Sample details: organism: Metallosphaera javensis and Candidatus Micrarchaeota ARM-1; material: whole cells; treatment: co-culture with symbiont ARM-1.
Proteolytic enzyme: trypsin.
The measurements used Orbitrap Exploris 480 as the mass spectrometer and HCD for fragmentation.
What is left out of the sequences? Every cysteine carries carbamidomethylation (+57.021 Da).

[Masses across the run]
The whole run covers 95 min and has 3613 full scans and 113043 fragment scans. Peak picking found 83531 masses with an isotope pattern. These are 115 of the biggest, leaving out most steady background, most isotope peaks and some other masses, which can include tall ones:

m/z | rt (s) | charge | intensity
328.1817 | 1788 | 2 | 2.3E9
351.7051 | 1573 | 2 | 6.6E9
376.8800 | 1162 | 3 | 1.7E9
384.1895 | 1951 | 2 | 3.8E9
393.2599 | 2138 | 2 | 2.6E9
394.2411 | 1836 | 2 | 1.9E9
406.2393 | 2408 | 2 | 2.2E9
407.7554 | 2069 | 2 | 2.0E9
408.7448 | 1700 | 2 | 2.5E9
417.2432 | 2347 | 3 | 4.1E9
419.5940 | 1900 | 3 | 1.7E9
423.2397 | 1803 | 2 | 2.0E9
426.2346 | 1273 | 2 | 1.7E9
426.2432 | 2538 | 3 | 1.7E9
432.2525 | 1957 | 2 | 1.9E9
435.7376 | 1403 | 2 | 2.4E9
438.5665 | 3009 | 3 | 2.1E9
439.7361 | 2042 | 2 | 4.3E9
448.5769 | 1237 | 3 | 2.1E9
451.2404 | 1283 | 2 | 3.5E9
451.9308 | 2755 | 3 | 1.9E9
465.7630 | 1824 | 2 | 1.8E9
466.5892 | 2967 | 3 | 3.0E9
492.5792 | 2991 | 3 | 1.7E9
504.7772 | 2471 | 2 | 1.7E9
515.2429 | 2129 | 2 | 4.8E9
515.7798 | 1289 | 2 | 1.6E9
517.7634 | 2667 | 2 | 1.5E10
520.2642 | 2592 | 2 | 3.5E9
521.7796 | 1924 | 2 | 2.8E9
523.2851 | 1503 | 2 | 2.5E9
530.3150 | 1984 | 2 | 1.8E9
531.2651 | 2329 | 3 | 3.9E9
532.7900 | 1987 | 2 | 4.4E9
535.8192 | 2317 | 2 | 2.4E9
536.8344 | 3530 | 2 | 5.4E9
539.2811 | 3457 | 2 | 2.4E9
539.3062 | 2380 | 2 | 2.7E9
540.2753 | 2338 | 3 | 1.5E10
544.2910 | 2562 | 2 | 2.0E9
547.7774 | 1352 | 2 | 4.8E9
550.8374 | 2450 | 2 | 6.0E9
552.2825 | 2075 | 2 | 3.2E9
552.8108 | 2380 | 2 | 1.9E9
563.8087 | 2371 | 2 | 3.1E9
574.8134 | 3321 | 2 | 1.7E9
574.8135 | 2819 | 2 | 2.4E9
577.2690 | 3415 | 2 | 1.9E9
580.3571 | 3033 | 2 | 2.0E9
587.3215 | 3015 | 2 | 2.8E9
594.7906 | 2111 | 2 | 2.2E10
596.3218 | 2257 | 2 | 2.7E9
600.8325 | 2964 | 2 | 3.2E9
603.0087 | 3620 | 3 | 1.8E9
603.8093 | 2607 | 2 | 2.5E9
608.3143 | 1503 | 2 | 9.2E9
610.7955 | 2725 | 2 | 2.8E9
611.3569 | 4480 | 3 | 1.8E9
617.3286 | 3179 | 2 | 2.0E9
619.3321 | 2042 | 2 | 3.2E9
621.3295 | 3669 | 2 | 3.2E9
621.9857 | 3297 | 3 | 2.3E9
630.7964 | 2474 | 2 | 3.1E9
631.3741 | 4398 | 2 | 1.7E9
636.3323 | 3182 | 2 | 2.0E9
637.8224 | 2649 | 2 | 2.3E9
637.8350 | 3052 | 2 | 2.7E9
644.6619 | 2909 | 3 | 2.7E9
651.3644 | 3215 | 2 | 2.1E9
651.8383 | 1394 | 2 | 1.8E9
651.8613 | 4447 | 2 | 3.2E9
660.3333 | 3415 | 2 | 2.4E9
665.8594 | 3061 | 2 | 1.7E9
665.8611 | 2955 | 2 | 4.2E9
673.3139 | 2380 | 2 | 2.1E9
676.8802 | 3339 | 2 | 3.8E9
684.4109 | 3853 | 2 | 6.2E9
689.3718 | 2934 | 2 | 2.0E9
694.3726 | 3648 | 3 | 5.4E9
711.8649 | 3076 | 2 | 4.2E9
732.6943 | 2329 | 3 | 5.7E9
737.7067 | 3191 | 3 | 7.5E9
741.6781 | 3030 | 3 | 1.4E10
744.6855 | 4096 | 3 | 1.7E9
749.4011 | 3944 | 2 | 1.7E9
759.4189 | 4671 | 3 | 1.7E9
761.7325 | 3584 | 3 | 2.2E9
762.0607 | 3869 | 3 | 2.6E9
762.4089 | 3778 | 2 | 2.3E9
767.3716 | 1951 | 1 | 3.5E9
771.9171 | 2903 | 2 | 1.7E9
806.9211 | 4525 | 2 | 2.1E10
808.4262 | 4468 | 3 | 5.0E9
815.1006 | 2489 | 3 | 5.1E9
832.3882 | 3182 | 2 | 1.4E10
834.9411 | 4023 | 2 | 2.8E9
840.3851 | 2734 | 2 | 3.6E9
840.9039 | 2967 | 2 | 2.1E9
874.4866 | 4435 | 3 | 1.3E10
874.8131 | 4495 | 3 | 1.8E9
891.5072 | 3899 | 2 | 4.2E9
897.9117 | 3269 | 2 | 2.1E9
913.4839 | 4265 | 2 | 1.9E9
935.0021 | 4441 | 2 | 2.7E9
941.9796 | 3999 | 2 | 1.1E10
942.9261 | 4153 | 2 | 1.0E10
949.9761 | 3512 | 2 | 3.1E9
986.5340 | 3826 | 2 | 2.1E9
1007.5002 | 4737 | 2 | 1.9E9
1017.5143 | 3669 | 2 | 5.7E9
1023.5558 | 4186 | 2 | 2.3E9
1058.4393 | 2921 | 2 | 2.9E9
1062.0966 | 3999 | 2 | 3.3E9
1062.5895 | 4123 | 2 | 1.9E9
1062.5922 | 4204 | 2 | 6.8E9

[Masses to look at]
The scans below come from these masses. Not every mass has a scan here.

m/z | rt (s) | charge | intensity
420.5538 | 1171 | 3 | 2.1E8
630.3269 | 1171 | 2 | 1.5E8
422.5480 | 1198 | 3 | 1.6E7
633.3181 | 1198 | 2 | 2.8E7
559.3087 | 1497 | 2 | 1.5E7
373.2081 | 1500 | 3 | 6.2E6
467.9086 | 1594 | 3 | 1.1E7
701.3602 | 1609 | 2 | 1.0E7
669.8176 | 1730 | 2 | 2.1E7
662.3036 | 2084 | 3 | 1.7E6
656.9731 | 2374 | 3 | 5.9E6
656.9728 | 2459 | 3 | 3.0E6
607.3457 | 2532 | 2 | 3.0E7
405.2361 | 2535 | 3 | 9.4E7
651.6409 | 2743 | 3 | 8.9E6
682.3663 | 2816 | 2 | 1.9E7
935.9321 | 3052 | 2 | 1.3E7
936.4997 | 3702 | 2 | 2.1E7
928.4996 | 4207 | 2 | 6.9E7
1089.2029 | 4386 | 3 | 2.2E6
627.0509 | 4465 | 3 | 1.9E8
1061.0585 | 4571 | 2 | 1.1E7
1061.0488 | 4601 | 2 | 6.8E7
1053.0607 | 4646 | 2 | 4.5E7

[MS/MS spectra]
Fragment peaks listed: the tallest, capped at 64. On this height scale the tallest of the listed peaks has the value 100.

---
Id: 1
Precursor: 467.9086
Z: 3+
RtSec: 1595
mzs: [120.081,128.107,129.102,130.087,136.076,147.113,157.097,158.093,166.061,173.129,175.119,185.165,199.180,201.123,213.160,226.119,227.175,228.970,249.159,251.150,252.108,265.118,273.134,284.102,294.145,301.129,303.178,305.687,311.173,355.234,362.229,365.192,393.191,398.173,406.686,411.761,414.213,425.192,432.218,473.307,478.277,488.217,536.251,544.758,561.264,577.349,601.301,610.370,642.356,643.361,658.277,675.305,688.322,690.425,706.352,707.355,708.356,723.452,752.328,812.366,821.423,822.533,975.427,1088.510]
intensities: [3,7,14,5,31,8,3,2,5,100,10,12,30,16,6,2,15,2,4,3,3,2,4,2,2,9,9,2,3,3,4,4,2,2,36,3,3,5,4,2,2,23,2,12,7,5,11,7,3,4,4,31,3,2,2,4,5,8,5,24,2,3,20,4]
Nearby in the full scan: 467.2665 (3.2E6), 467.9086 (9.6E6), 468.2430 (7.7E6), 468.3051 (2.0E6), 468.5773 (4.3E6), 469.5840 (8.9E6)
Proposed peptides:
  SIILYHNEEQR [99%]
Annotation: 136.076 (Y immonium), 158.093 (y1-NH3), 173.129 (a2), 175.119 (y1), 199.180 (int II-CO), 201.123 (b2), 227.175 (int II), 252.108 (int HN), 273.134 (int YH-CO), 301.129 (int YH), 303.178 (y2), 398.173 (y6-NH3++), 406.686 (y6++), 414.213 (y3-H2O), 432.218 (y3), 488.217 (y7++), 536.251 (y8-NH3++), 544.758 (y8++), 561.264 (y4), 601.301 (y9++), 658.277 (y5-NH3), 675.305 (y5), 812.366 (y6), 975.427 (y7), 1088.510 (y8)

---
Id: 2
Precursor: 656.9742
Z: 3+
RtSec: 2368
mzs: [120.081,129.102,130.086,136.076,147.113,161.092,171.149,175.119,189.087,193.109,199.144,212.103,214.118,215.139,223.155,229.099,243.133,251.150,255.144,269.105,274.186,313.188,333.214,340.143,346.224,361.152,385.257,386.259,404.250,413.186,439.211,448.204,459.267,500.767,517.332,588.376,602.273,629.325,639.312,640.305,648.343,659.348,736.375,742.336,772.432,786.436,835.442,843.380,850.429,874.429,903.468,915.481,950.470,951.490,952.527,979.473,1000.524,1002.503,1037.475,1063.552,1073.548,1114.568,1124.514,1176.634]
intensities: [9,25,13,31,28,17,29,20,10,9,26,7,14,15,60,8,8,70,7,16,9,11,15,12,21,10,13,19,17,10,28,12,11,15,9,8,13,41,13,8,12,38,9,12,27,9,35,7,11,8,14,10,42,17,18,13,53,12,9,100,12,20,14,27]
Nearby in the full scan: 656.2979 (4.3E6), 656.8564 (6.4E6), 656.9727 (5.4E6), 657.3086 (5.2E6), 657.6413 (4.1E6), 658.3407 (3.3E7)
Proposed peptides:
  HMAVYGTTEEDM[Oxidation]ALASVK [99%]
Annotation: 129.102 (y1-H2O), 130.086 (y1-NH3), 136.076 (Y immonium), 147.113 (y1), 269.105 (b2), 333.214 (y3), 340.143 (b3), 404.250 (y4), 439.211 (b4), 517.332 (y5), 588.376 (y6), 602.273 (b5), 742.336 (b7-H2O), 786.436 (y8-CH4SO), 843.380 (b8-H2O), 850.429 (y8), 915.481 (y9-CH4SO), 979.473 (y9)
Probable co-eluting peptide: VVNPMLAEGQVR (2+), giving 175.119 (y1), 199.144 (b2), 274.186 (y2), 313.188 (b3), 459.267 (y4), 659.348 (y6), 772.432 (y7), 903.468 (y8), 1000.524 (y9), 1114.568 (y10)

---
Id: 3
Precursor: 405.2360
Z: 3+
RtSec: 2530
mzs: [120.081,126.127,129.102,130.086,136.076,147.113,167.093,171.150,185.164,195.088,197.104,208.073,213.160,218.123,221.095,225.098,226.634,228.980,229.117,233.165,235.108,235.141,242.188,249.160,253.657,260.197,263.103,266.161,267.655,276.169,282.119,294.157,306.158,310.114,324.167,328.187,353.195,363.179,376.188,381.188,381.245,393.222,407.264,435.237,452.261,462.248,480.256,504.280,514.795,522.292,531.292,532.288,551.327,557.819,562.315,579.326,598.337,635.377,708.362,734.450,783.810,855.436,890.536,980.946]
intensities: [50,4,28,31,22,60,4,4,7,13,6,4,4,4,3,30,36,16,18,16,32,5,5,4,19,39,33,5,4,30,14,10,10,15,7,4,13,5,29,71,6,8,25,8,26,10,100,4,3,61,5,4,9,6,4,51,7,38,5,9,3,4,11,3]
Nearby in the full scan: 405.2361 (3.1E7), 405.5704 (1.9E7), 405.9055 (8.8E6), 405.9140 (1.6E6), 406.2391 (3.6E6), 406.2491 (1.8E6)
Proposed peptides:
  VSHGVVIDFIK [99%]
Annotation: 120.081 (F immonium), 129.102 (y1-H2O), 130.086 (y1-NH3), 147.113 (y1), 167.093 (int HG-CO), 185.164 (int VI-CO), 195.088 (int HG), 197.104 (int SH-CO), 213.160 (int VI), 225.098 (int SH), 229.117 (int ID), 235.108 (int DF-CO), 242.188 (y2-H2O), 260.197 (y2), 263.103 (int DF), 282.119 (int SHG), 294.157 (int HGV), 306.158 (b3-H2O), 324.167 (b3), 328.187 (int VID), 353.195 (a4), 363.179 (b4-H2O), 376.188 (int IDF), 381.188 (b4), 393.222 (int HGVV), 407.264 (y3), 452.261 (a5), 462.248 (b5-H2O), 480.256 (b5), 504.280 (y4-H2O), 522.292 (y4), 551.327 (a6), 557.819 (y10++), 579.326 (b6), 635.377 (y5), 734.450 (y6), 890.536 (y8)

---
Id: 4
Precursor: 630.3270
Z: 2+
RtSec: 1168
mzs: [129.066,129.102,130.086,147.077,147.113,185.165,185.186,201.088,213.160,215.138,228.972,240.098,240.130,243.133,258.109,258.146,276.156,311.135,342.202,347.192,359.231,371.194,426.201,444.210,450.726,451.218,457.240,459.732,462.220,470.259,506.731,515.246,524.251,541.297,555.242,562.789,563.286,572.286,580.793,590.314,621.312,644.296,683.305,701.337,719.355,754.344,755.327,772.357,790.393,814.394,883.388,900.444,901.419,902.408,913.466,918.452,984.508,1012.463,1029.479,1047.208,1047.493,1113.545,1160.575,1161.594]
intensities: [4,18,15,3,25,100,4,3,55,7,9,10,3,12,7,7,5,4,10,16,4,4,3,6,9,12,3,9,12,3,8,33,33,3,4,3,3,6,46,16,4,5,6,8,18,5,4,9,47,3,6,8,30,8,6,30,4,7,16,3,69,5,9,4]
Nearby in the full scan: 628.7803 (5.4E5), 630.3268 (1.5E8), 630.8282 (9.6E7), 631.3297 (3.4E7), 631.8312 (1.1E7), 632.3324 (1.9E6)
Proposed peptides:
  VLEQAEKDAEK [99%]
Annotation: 129.102 (y1-H2O), 130.086 (y1-NH3), 147.113 (y1), 185.165 (a2), 201.088 (int AE), 213.160 (b2), 215.138 (int LE-CO), 240.098 (int EQ-H2O), 243.133 (int LE), 258.109 (int EQ), 258.146 (y2-H2O), 276.156 (y2), 342.202 (b3), 347.192 (y3), 371.194 (int LEQ), 444.210 (y4-H2O), 450.726 (y8-H2O++), 451.218 (y8-NH3++), 457.240 (b8++), 459.732 (y8++), 462.220 (y4), 470.259 (b4), 515.246 (y9-H2O++), 524.251 (y9++), 541.297 (b5), 580.793 (y10++), 590.314 (y5), 719.355 (y6), 790.393 (y7), 900.444 (y8-H2O), 901.419 (y8-NH3), 913.466 (b8), 918.452 (y8), 984.508 (b9), 1029.479 (y9-H2O), 1047.493 (y9), 1113.545 (b10), 1160.575 (y10)

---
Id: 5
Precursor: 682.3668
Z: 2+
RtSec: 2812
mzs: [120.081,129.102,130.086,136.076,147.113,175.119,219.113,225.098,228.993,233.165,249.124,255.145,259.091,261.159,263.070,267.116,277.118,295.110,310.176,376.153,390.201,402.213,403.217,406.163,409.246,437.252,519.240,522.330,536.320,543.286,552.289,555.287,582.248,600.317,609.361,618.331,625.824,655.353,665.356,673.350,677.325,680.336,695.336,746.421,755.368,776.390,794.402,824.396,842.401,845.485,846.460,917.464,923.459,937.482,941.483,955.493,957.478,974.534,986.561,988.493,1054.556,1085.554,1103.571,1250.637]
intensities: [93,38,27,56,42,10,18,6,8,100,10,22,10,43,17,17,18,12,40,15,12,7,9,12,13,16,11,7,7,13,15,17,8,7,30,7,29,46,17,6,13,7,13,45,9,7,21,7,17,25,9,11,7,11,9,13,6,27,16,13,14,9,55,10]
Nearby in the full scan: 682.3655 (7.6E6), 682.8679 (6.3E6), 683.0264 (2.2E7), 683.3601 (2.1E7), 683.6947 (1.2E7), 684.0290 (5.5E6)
Proposed peptides: unknown

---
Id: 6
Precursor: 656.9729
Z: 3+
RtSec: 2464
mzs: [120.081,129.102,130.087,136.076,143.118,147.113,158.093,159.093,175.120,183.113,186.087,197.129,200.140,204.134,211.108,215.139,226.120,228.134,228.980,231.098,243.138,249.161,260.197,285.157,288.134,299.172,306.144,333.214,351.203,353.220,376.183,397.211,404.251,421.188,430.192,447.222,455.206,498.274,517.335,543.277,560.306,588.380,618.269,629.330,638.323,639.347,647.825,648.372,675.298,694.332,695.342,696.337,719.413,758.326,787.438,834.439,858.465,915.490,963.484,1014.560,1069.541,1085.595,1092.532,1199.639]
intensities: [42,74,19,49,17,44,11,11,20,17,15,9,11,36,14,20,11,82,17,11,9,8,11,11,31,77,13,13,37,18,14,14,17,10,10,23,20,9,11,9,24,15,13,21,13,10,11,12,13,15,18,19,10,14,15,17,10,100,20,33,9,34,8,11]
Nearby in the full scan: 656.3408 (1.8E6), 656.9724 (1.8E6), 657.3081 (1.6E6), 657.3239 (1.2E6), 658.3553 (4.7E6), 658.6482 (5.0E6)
Same precursor as scan 2, but 2 min later. A modification may sit on another residue here, which would move the fragments between the two sites. The peaks in common include that scan's y1, y3, y4, y5 and y6.
Proposed peptides:
  HM[Oxidation]AVYGTTEEDMALASVK [99%]
Annotation: 129.102 (y1-H2O), 130.087 (y1-NH3), 136.076 (Y immonium), 147.113 (y1), 333.214 (y3), 351.203 (y7-H2O++), 404.251 (y4), 430.192 (b8-H2O++), 455.206 (b4), 517.335 (y5), 588.380 (y6), 618.269 (b5), 647.825 (y12++), 675.298 (b6), 719.413 (y7), 758.326 (b7-H2O), 834.439 (y8), 963.484 (y9), 1092.532 (y10)

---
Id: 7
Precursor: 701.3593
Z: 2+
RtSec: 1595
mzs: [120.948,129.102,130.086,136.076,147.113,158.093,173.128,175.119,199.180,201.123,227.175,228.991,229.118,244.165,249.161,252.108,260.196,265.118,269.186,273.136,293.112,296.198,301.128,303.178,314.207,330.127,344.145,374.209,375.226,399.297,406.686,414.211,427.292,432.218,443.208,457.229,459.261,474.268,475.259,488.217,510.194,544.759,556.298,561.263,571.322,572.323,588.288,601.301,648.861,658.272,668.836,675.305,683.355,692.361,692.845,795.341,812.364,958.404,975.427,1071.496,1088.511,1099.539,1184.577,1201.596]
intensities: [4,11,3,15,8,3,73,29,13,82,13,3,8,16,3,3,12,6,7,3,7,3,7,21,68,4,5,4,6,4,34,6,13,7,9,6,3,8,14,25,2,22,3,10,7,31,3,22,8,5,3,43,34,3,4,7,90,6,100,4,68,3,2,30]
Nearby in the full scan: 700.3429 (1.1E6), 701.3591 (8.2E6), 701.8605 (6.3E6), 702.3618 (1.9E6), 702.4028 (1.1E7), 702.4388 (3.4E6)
Same neutral mass as scan 1, in a different charge state and at about the same time. Recurring here: that scan's y5, y6, y6++, y7, y7++, y8, y8++ and y9++.
Proposed peptides:
  SIILYHNEEQR [99%]
Annotation: 136.076 (Y immonium), 158.093 (y1-NH3), 173.128 (a2), 175.119 (y1), 199.180 (int II-CO), 201.123 (b2), 227.175 (int II), 252.108 (int HN), 273.136 (int YH-CO), 296.198 (b3-H2O), 301.128 (int YH), 303.178 (y2), 314.207 (b3), 399.297 (a4), 406.686 (y6++), 414.211 (y3-H2O), 427.292 (b4), 432.218 (y3), 488.217 (y7++), 510.194 (int HNEE), 544.759 (y8++), 561.263 (y4), 601.301 (y9++), 658.272 (y5-NH3), 675.305 (y5), 692.361 (parent-H2O++), 692.845 (parent-NH3++), 795.341 (y6-NH3), 812.364 (y6), 958.404 (y7-NH3), 975.427 (y7), 1088.511 (y8), 1099.539 (b9), 1184.577 (y9-NH3), 1201.596 (y9)

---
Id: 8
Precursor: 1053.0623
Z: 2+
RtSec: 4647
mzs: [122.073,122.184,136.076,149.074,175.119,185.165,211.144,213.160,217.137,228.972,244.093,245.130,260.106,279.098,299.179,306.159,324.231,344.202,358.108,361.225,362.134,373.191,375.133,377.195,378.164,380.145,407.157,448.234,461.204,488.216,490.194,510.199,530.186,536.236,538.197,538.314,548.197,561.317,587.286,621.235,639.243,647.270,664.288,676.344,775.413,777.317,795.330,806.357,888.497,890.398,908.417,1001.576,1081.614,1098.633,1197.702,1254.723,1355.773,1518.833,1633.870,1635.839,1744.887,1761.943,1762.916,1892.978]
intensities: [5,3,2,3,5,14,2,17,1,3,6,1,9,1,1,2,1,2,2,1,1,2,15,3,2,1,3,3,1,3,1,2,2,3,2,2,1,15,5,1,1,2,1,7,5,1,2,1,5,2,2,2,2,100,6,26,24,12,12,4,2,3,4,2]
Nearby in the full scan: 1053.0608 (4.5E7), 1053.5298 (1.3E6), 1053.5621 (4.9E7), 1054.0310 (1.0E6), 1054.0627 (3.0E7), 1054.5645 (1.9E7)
Proposed peptides:
  VIMQDYTGVPLLVDLAAMR [99%]
Annotation: 136.076 (Y immonium), 175.119 (y1), 185.165 (a2), 211.144 (int PL), 213.160 (b2), 217.137 (int IM-CO), 244.093 (int QD), 245.130 (int IM), 260.106 (int MQ), 279.098 (int DY), 306.159 (y2), 344.202 (b3), 362.134 (int DYT-H2O), 373.191 (int IMQ), 375.133 (int MQD), 377.195 (y3), 380.145 (int DYT), 407.157 (int QDY), 448.234 (y4), 488.216 (int IMQD), 538.197 (int MQDY), 561.317 (y5), 587.286 (b5), 676.344 (y6), 775.413 (y7), 888.497 (y8), 908.417 (b8), 1001.576 (y9), 1081.614 (y10-NH3), 1098.633 (y10), 1197.702 (y11), 1254.723 (y12), 1355.773 (y13), 1518.833 (y14), 1633.870 (y15), 1744.887 (y16-NH3)

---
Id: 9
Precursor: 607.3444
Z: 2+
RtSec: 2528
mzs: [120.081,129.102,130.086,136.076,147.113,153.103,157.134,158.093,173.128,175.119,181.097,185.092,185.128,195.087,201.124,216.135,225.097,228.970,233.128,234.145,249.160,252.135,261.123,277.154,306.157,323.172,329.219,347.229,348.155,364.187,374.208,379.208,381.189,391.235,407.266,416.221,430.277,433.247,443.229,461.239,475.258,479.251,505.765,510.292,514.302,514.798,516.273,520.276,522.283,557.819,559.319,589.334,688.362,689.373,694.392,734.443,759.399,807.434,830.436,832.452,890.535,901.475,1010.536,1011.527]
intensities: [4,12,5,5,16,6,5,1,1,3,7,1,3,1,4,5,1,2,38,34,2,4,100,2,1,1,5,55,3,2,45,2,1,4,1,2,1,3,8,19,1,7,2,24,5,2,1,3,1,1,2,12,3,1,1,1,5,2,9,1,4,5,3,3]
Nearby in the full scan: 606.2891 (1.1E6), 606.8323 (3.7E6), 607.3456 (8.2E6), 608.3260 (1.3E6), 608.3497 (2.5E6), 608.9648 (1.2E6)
The same neutral mass as scan 3, at another charge and at about the same time. Recurring here: scan 3's b4, y1, y3, y4, y6, y8 and y10++.
Proposed peptides:
  VSHGVVIDFIK [90%]
Annotation: 120.081 (F immonium), 129.102 (y1-H2O), 130.086 (y1-NH3), 147.113 (y1), 306.157 (b3-H2O), 381.189 (b4), 407.266 (y3), 514.302 (y9++), 522.283 (y4), 557.819 (y10++), 734.443 (y6), 807.434 (b8), 890.535 (y8)

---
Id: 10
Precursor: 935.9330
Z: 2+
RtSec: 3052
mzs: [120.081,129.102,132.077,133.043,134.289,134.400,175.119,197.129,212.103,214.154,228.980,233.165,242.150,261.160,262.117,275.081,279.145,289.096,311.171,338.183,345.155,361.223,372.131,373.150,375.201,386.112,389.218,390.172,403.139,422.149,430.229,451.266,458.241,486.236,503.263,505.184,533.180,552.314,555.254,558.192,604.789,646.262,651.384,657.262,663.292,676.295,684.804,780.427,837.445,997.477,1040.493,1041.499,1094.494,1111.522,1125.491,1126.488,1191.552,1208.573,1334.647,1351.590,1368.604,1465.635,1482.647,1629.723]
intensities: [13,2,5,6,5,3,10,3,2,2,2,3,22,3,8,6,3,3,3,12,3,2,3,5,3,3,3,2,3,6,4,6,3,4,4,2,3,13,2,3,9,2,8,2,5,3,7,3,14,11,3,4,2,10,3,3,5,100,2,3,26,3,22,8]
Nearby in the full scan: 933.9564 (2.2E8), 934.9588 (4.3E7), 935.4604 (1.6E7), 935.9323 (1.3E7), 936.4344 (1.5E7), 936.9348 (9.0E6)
Proposed peptides:
  GAIFNCPNCGEVTIYR [99%]
Annotation: 120.081 (F immonium), 133.043 (C(cam) immonium), 175.119 (y1), 212.103 (int PN), 214.154 (a3), 233.165 (int IF-CO), 242.150 (b3), 261.160 (int IF), 262.117 (int FN), 275.081 (int NC), 338.183 (y2), 361.223 (a4), 372.131 (int NCP), 375.201 (int IFN), 389.218 (b4), 422.149 (int FNC), 451.266 (y3), 486.236 (b5-NH3), 503.263 (b5), 552.314 (y4), 604.789 (y10++), 646.262 (b6-NH3), 651.384 (y5), 657.262 (int PNCGEV), 663.292 (b6), 676.295 (y11-NH3++), 684.804 (y11++), 780.427 (y6), 837.445 (y7), 997.477 (y8), 1094.494 (y9-NH3), 1111.522 (y9), 1191.552 (y10-NH3), 1208.573 (y10), 1368.604 (y11), 1482.647 (y12), 1629.723 (y13)

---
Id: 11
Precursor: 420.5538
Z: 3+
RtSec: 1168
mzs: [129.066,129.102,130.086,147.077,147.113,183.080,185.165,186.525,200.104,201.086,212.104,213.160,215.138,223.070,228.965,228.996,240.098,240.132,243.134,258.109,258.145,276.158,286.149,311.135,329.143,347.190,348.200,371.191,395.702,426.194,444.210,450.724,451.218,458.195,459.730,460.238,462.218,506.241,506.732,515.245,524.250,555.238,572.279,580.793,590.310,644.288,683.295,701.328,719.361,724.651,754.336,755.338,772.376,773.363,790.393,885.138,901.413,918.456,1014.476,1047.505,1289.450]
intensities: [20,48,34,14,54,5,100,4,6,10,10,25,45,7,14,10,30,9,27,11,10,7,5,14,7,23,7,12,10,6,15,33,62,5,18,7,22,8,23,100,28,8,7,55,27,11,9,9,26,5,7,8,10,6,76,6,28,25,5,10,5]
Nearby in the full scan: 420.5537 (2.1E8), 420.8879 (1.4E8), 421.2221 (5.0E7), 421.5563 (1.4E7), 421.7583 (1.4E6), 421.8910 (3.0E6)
Same neutral mass as scan 4, at another charge and at about the same time. Recurring here: that scan's y5, y6, y7, y8, y8++, y9, y9++ and y10++.
Proposed peptides:
  VLEQAEKDAEK [99%]
Annotation: 129.102 (y1-H2O), 130.086 (y1-NH3), 147.113 (y1), 185.165 (a2), 200.104 (int QA), 201.086 (int AE), 213.160 (b2), 215.138 (int LE-CO), 240.098 (int EQ-H2O), 243.134 (int LE), 258.109 (int EQ), 258.145 (y2-H2O), 276.158 (y2), 311.135 (int EQA-H2O), 329.143 (int EQA), 347.190 (y3), 371.191 (int LEQ), 395.702 (y7++), 444.210 (y4-H2O), 450.724 (y8-H2O++), 451.218 (y8-NH3++), 459.730 (y8++), 462.218 (y4), 515.245 (y9-H2O++), 524.250 (y9++), 572.279 (y10-NH3++), 580.793 (y10++), 590.310 (y5), 719.361 (y6), 772.376 (y7-H2O), 773.363 (y7-NH3), 790.393 (y7), 901.413 (y8-NH3), 918.456 (y8), 1047.505 (y9)

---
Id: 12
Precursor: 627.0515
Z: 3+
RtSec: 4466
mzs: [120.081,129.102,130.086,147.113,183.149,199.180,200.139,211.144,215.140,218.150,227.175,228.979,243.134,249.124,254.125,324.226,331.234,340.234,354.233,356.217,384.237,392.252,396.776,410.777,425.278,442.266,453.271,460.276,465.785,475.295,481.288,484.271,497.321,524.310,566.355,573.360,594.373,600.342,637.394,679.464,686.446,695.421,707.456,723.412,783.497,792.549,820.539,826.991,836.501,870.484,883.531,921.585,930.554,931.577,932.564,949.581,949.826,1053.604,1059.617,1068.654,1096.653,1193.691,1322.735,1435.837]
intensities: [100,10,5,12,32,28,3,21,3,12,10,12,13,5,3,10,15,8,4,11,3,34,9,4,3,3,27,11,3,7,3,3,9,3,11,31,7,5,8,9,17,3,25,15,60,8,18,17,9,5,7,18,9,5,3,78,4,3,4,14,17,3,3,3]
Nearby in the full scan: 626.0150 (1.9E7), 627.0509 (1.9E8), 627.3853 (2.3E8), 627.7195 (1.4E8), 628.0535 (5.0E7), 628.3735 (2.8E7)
Proposed peptides:
  LLNRPLLEFPILELAK [99%]
Annotation: 120.081 (F immonium), 129.102 (y1-H2O), 130.086 (y1-NH3), 147.113 (y1), 183.149 (int PL-CO), 199.180 (a2), 200.139 (y2-H2O), 211.144 (int PL), 215.140 (int LE-CO), 218.150 (y2), 227.175 (b2), 243.134 (int LE), 324.226 (int PLL), 331.234 (y3), 354.233 (b6++), 356.217 (int LLE), 384.237 (int LNR), 392.252 (y7++), 410.777 (b7++), 442.266 (y4-H2O), 453.271 (int PLLE), 460.276 (y4), 465.785 (y8++), 475.295 (b8++), 481.288 (int LNRP), 497.321 (b4), 566.355 (int PILEL), 573.360 (y5), 594.373 (b5), 600.342 (int PLLEF), 637.394 (int PILELA), 679.464 (a6), 686.446 (y6), 707.456 (b6), 783.497 (y7), 792.549 (a7), 820.539 (b7), 826.991 (y14++), 883.531 (y15++), 921.585 (a8), 931.577 (b8-H2O), 932.564 (b8-NH3), 949.581 (b8), 1059.617 (y9), 1068.654 (a9), 1096.653 (b9), 1193.691 (b10)

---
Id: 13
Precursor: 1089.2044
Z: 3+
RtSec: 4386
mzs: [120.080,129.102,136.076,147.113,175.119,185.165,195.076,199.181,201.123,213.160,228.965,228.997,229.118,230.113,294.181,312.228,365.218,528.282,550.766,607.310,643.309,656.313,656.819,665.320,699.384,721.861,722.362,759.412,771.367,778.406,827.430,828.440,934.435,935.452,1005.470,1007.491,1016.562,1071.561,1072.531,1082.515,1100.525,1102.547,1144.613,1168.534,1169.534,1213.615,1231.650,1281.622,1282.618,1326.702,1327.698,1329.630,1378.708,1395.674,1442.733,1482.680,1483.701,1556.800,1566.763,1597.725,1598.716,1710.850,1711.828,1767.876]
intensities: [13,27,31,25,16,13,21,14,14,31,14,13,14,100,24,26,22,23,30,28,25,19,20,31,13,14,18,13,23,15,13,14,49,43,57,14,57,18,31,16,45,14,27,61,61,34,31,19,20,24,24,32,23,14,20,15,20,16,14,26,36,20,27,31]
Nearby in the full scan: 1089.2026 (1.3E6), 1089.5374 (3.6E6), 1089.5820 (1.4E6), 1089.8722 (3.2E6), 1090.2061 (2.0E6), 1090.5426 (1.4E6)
Proposed peptides:
  QPQFKEINNTEILIDSNLYAYQDYAFK [99%]
Annotation: 120.080 (F immonium), 129.102 (y1-H2O), 136.076 (Y immonium), 147.113 (y1), 294.181 (y2), 365.218 (y3), 528.282 (y4), 643.309 (y5), 656.313 (b11-H2O++), 656.819 (b11-NH3++), 665.320 (b11++), 721.861 (b12++), 722.362 (b12++ isotope), 771.367 (y6), 778.406 (b13++), 934.435 (y7), 1005.470 (y8), 1082.515 (b9-NH3), 1168.534 (y9), 1169.534 (y9 isotope), 1281.622 (y10), 1282.618 (y10 isotope), 1329.630 (b11), 1395.674 (y11), 1442.733 (b12), 1482.680 (y12), 1597.725 (y13), 1598.716 (y13 isotope)

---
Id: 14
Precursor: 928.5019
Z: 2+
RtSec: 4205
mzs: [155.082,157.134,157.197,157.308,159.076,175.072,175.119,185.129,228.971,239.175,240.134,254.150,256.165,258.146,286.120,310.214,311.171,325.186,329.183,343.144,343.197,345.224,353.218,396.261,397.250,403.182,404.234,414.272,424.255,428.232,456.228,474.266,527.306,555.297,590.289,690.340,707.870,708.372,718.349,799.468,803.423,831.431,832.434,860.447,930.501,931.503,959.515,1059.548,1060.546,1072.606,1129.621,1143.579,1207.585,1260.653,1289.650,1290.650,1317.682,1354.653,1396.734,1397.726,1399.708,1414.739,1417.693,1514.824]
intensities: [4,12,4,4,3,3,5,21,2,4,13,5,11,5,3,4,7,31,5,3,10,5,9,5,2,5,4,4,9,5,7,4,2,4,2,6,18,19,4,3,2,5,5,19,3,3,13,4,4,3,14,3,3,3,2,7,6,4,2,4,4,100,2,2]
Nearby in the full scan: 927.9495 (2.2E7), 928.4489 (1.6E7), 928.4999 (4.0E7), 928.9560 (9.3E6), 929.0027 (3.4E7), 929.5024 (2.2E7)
Proposed peptides:
  ALASVPGMGLVGLSEEGIR [99%]
Annotation: 155.082 (int PG), 157.134 (a2), 159.076 (int AS), 175.119 (y1), 185.129 (b2), 240.134 (int ASV-H2O), 254.150 (int VPG), 256.165 (b3), 258.146 (int ASV), 286.120 (int PGM), 325.186 (b4-H2O), 343.144 (int PGMG), 343.197 (b4), 345.224 (y3), 424.255 (b5-H2O), 456.228 (int PGMGL), 474.266 (y4), 555.297 (int PGMGLV), 690.340 (y6), 707.870 (y14++), 708.372 (y14++ isotope), 803.423 (y7), 860.447 (y8), 959.515 (y9), 1072.606 (y10), 1129.621 (y11), 1260.653 (y12), 1317.682 (y13), 1396.734 (y14-H2O), 1414.739 (y14)
Probable co-eluting peptide: SSIDVFM[Oxidation]EVIQADAGTR (2+), giving 175.072 (b2), 403.182 (b4), 590.289 (y6), 718.349 (y7), 831.431 (y8), 930.501 (y9), 1059.548 (y10)

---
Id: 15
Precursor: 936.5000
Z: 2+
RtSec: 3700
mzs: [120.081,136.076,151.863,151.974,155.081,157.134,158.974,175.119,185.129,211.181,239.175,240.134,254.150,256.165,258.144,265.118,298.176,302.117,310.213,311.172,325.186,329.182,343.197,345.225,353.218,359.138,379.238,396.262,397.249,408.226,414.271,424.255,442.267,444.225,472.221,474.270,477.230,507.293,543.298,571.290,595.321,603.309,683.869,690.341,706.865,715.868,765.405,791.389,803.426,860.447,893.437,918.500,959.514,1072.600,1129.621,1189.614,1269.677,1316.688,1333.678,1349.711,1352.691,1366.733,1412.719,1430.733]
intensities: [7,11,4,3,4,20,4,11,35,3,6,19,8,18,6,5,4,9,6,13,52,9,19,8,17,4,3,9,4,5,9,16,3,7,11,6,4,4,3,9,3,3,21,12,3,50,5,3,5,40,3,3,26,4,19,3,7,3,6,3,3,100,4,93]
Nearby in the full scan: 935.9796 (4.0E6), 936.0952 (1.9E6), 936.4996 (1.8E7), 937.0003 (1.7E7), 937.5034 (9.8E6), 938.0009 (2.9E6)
Against scan 14, the neutral mass is about 16.00 Da heavier. Recurring here: that scan's y3, y4, y6, y7, y8, y9, y10 and y11. Shifted by that mass, divided by the ion's charge: that scan's y13 to 1333.678, y14 to 1430.733, y14++ to 715.868.
Proposed peptides:
  ALASVPGM[Oxidation]GLVGLSEEGIR [99%]
Annotation: 155.081 (int PG), 157.134 (a2), 175.119 (y1), 185.129 (b2), 240.134 (int ASV-H2O), 254.150 (int VPG), 256.165 (b3), 258.144 (int ASV), 302.117 (int PGM[Oxidation]), 325.186 (b4-H2O), 343.197 (b4), 345.225 (y3), 359.138 (int PGM[Oxidation]G), 414.271 (a5), 424.255 (b5-H2O), 442.267 (b5), 472.221 (int PGM[Oxidation]GL), 474.270 (y4), 571.290 (int PGM[Oxidation]GLV), 603.309 (y5), 683.869 (y14-CH4SO++), 690.341 (y6), 706.865 (y14-H2O++), 715.868 (y14++), 765.405 (y15++), 803.426 (y7), 860.447 (y8), 959.514 (y9), 1072.600 (y10), 1129.621 (y11), 1269.677 (b14), 1333.678 (y13), 1366.733 (y14-CH4SO), 1412.719 (y14-H2O), 1430.733 (y14)

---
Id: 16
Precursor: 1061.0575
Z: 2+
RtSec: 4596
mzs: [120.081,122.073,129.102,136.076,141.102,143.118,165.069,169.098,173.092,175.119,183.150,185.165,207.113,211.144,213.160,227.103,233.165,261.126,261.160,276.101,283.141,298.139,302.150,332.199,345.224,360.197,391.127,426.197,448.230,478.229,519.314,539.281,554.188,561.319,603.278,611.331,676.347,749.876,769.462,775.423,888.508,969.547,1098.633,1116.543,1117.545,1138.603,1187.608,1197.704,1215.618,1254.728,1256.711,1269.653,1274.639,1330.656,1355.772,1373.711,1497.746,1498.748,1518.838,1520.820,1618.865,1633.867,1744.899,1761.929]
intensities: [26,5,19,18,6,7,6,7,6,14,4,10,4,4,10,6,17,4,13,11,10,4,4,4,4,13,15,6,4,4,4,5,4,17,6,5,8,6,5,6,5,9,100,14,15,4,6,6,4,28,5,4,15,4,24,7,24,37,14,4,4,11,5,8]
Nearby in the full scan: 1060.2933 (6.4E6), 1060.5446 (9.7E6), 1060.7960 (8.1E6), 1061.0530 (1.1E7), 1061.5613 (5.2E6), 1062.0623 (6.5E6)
Compared with scan 8, this peptide measures about 15.99 Da heavier. The peaks in common include that scan's y7, y8, y10, y11, y12, y13, y14 and y15. Shifted by that mass: scan 8's b3 to 360.197, b5 to 603.278.
Proposed peptides:
  VIM[Oxidation]QDYTGVPLLVDLAAMR [99%]
Annotation: 136.076 (Y immonium), 175.119 (y1), 183.150 (int PL-CO), 185.165 (a2), 211.144 (int PL), 213.160 (b2), 261.126 (int IM[Oxidation]), 276.101 (int M[Oxidation]Q), 332.199 (a3), 360.197 (b3), 391.127 (int M[Oxidation]QD), 448.230 (y4), 539.281 (b5-CH4SO), 561.319 (y5), 603.278 (b5), 676.347 (y6), 775.423 (y7), 888.508 (y8), 1098.633 (y10), 1197.704 (y11), 1215.618 (b11-H2O), 1254.728 (y12), 1355.772 (y13), 1518.838 (y14), 1633.867 (y15), 1744.899 (b16), 1761.929 (y16)

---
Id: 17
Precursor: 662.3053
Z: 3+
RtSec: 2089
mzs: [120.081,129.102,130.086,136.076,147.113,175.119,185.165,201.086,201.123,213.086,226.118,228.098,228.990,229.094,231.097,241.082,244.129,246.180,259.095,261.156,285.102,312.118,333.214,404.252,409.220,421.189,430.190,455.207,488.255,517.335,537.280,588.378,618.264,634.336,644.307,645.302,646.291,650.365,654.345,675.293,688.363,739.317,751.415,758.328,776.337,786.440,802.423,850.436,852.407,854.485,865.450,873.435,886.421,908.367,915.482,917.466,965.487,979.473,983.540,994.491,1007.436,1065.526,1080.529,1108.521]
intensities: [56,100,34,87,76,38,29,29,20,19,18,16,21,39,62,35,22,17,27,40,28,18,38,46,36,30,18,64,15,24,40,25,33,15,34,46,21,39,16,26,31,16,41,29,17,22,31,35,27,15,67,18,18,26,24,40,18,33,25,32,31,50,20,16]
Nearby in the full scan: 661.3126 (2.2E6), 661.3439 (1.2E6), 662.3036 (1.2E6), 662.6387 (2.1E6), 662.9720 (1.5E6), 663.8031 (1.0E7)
Compared with scan 2, this peptide measures about 15.99 Da heavier. The peaks in common include that scan's y1, y3, y4, y5, y6, y8 and y9. Shifted by that mass: that scan's b2 to 285.102, b4 to 455.207.
Proposed peptides:
  HM[Oxidation]AVYGTTEEDM[Oxidation]ALASVK [99%]
Annotation: 129.102 (y1-H2O), 130.086 (y1-NH3), 136.076 (Y immonium), 147.113 (y1), 246.180 (y2), 285.102 (b2), 333.214 (y3), 404.252 (y4), 430.190 (b8-H2O++), 455.207 (b4), 517.335 (y5), 588.378 (y6), 675.293 (b6), 758.328 (b7-H2O), 776.337 (b7), 786.440 (y8-CH4SO), 850.436 (y8), 915.482 (y9-CH4SO), 979.473 (y9), 1108.521 (y10)

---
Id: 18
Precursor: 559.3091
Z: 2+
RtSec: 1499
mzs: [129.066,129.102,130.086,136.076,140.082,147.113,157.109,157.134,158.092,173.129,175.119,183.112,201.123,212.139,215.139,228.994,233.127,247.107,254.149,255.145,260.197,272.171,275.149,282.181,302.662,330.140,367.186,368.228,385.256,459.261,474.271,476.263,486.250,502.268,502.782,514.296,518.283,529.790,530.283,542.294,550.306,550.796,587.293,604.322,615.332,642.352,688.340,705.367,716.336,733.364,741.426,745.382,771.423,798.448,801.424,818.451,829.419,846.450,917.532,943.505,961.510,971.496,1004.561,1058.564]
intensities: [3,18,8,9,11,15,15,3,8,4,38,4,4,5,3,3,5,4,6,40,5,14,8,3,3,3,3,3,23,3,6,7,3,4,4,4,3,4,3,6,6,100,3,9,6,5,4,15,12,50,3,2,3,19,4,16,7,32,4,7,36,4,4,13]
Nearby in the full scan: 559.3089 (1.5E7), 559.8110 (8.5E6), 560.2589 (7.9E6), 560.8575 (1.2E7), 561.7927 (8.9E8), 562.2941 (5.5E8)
Proposed peptides:
  RYGVQELPR [99%]
Annotation: 136.076 (Y immonium), 157.109 (y1-H2O), 158.092 (y1-NH3), 175.119 (y1), 255.145 (y2-NH3), 272.171 (y2), 302.662 (b5++), 367.186 (b6++), 368.228 (y3-NH3), 385.256 (y3), 476.263 (b4), 514.296 (y4), 550.306 (parent-H2O++), 550.796 (parent-NH3++), 587.293 (b5-NH3), 604.322 (b5), 642.352 (y5), 705.367 (a6), 716.336 (b6-NH3), 733.364 (b6), 741.426 (y6), 798.448 (y7), 818.451 (a7), 829.419 (b7-NH3), 846.450 (b7), 943.505 (b8), 961.510 (y8)

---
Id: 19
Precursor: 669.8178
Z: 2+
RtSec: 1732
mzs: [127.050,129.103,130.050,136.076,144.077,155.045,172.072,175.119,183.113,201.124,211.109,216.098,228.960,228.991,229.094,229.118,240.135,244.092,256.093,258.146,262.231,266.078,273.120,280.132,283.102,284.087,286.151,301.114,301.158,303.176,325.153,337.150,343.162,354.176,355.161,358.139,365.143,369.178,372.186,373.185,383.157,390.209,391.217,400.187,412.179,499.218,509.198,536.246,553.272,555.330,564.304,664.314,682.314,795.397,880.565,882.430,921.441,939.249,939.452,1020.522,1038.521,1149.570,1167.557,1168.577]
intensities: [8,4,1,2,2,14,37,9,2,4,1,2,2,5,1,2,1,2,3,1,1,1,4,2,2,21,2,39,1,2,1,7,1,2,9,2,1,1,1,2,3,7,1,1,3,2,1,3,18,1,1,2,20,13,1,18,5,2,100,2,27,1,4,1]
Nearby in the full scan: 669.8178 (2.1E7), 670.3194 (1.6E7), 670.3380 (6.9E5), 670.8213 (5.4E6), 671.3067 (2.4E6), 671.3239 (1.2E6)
Proposed peptides:
  GNEVGSLEYSQR [99%]
Annotation: 136.076 (Y immonium), 144.077 (a2), 155.045 (b2-NH3), 172.072 (b2), 175.119 (y1), 183.113 (int SL-H2O), 201.124 (int SL), 211.109 (int EV-H2O), 216.098 (int SQ), 229.118 (int EV), 240.135 (int GSL-H2O), 244.092 (int NE), 258.146 (int GSL), 273.120 (a3), 283.102 (b3-H2O), 284.087 (b3-NH3), 286.151 (y2-NH3), 301.114 (b3), 303.176 (y2), 325.153 (int NEV-H2O), 343.162 (int NEV), 373.185 (y3-NH3), 383.157 (b4-NH3), 390.209 (y3), 536.246 (y4-NH3), 553.272 (y4), 682.314 (y5), 795.397 (y6), 882.430 (y7), 921.441 (y8-H2O), 939.452 (y8), 1038.521 (y9), 1167.557 (y10)

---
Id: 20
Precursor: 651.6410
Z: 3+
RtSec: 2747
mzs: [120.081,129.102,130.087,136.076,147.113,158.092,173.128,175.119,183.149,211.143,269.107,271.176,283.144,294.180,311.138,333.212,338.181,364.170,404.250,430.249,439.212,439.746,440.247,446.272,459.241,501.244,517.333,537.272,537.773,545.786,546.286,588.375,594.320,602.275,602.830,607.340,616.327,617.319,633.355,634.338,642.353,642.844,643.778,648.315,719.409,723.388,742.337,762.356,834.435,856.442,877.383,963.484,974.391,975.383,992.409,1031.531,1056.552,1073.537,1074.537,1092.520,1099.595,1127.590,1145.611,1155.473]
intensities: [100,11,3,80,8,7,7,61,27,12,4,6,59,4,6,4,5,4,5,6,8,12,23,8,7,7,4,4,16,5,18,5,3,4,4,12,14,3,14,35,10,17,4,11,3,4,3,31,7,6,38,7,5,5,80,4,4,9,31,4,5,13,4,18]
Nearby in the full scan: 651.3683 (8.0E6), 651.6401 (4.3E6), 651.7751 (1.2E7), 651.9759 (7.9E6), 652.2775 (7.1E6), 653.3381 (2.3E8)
Against scan 6, this peptide measures about 16.00 Da lighter. Shared peaks include scan 6's y3, y4, y5, y6, y7, y8, y9 and y10. Shifted by that mass: that scan's b4 to 439.212, b5 to 602.275.
Proposed peptides:
  HMAVYGTTEEDMALASVK [99%]
Annotation: 129.102 (y1-H2O), 130.087 (y1-NH3), 136.076 (Y immonium), 147.113 (y1), 269.107 (b2), 333.212 (y3), 404.250 (y4), 439.212 (b4), 517.333 (y5), 588.375 (y6), 602.275 (b5), 719.409 (y7), 742.337 (b7-H2O), 834.435 (y8), 963.484 (y9), 1092.520 (y10)

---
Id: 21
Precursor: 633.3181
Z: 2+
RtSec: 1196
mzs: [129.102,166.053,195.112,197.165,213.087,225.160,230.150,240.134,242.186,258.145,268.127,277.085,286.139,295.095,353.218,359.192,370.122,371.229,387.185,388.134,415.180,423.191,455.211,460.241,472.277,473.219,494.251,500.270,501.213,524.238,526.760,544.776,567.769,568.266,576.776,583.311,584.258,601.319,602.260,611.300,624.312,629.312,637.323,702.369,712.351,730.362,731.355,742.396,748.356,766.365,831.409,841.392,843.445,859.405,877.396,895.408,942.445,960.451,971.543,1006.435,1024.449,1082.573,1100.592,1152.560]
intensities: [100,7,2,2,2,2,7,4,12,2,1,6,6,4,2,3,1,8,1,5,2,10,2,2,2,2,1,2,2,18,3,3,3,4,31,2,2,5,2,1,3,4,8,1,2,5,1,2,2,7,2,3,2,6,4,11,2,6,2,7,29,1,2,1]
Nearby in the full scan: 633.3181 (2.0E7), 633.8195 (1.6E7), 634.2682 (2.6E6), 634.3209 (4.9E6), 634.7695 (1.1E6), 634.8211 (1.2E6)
Proposed peptides:
  IKEEEITKEM[Oxidation] [99%]
Annotation: 166.053 (y1), 225.160 (b2-NH3), 230.150 (int TK), 240.134 (int KE-H2O), 242.186 (b2), 258.145 (int KE), 277.085 (y2-H2O), 295.095 (y2), 353.218 (b3-H2O), 359.192 (y3-CH4SO), 370.122 (int EEE-H2O), 371.229 (b3), 387.185 (int KEE), 388.134 (int EEE), 423.191 (y3), 460.241 (y4-CH4SO), 472.277 (a4), 500.270 (b4), 524.238 (y4), 544.776 (y9-CH4SO++), 567.769 (y9-H2O++), 568.266 (y9-NH3++), 576.776 (y9++), 601.319 (a5), 611.300 (b5-H2O), 624.312 (parent-H2O++), 629.312 (b5), 637.323 (y5), 702.369 (y6-CH4SO), 742.396 (b6), 748.356 (y6-H2O), 766.365 (y6), 831.409 (y7-CH4SO), 843.445 (b7), 877.396 (y7-H2O), 895.408 (y7), 960.451 (y8-CH4SO), 971.543 (b8), 1006.435 (y8-H2O), 1024.449 (y8), 1082.573 (b9-H2O), 1100.592 (b9)

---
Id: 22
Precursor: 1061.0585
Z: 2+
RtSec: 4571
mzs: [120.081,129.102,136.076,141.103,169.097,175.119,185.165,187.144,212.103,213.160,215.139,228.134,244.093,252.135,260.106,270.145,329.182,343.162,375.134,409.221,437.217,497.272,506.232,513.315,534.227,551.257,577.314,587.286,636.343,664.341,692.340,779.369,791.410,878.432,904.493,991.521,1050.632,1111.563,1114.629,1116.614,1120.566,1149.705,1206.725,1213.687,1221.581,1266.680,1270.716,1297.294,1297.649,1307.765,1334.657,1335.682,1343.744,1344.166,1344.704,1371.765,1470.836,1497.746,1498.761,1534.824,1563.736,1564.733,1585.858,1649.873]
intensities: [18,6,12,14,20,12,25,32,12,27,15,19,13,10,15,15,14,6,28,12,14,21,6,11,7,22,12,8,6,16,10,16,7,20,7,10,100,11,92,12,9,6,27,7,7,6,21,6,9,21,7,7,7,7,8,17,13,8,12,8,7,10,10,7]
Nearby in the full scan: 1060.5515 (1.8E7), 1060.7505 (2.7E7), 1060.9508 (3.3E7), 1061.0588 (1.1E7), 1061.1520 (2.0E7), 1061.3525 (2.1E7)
Relative to scan 8, this peptide measures about 15.99 Da heavier. The peaks in common include that scan's b2, b5 and y1. Moved by the same mass: that scan's y5 to 577.314, y6 to 692.340, y7 to 791.410, y8 to 904.493, y10 to 1114.629.
Proposed peptides:
  VIMQDYTGVPLLVDLAAM[Oxidation]R [99%]
Annotation: 136.076 (Y immonium), 175.119 (y1), 185.165 (a2), 213.160 (b2), 375.134 (int MQD), 513.315 (y5-CH4SO), 577.314 (y5), 587.286 (b5), 692.340 (y6), 791.410 (y7), 904.493 (y8), 1050.632 (y10-CH4SO), 1114.629 (y10), 1149.705 (y11-CH4SO), 1206.725 (y12-CH4SO), 1213.687 (y11), 1270.716 (y12), 1307.765 (y13-CH4SO), 1371.765 (y13), 1470.836 (y14-CH4SO), 1534.824 (y14), 1585.858 (y15-CH4SO)

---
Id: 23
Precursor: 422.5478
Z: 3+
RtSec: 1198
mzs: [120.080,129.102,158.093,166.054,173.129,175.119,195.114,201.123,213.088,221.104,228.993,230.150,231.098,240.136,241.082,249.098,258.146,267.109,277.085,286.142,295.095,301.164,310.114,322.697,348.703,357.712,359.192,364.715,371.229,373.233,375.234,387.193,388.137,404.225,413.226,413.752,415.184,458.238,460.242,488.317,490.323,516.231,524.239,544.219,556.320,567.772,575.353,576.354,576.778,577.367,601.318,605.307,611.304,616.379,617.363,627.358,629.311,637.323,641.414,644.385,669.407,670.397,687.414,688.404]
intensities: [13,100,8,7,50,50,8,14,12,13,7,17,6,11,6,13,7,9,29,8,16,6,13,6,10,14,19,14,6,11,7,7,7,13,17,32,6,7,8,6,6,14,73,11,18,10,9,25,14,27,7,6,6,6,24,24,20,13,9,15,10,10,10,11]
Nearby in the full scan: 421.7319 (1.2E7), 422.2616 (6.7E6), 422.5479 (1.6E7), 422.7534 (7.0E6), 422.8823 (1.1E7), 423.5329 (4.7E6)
Same neutral mass as scan 21, in a different charge state and at about the same time. Recurring here: scan 21's b3, b5, y1, y2, y4, y5 and y9++.
Proposed peptides:
  IKEEEITKEM[Oxidation] [99%]
Annotation: 166.054 (y1), 231.098 (y2-CH4SO), 277.085 (y2-H2O), 295.095 (y2), 359.192 (y3-CH4SO), 371.229 (b3), 388.137 (int EEE), 413.226 (b7-H2O++), 460.242 (y4-CH4SO), 516.231 (int KEEE), 524.239 (y4), 567.772 (y9-H2O++), 576.778 (y9++), 601.318 (a5), 611.304 (b5-H2O), 629.311 (b5), 637.323 (y5)

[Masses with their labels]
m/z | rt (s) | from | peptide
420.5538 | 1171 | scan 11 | VLEQAEKDAEK
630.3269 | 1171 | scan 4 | VLEQAEKDAEK
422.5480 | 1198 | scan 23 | IKEEEITKEM[Oxidation]
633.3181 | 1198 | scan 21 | IKEEEITKEM[Oxidation]
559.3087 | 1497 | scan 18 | RYGVQELPR
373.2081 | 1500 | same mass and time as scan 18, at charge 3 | RYGVQELPR
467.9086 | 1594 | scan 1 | SIILYHNEEQR
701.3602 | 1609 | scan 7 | SIILYHNEEQR
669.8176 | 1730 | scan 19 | GNEVGSLEYSQR
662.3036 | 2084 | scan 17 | HM[Oxidation]AVYGTTEEDM[Oxidation]ALASVK
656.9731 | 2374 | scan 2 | HMAVYGTTEEDM[Oxidation]ALASVK
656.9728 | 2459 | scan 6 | HM[Oxidation]AVYGTTEEDMALASVK
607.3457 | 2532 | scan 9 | VSHGVVIDFIK
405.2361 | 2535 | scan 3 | VSHGVVIDFIK
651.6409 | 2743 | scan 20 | HMAVYGTTEEDMALASVK
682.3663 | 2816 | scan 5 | unassigned
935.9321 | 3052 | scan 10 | GAIFNCPNCGEVTIYR
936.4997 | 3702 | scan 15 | ALASVPGM[Oxidation]GLVGLSEEGIR
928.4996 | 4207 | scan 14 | ALASVPGMGLVGLSEEGIR
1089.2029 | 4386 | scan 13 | QPQFKEINNTEILIDSNLYAYQDYAFK
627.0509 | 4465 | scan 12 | LLNRPLLEFPILELAK
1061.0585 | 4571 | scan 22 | VIMQDYTGVPLLVDLAAM[Oxidation]R
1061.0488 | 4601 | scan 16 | VIM[Oxidation]QDYTGVPLLVDLAAMR
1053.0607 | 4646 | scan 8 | VIMQDYTGVPLLVDLAAMR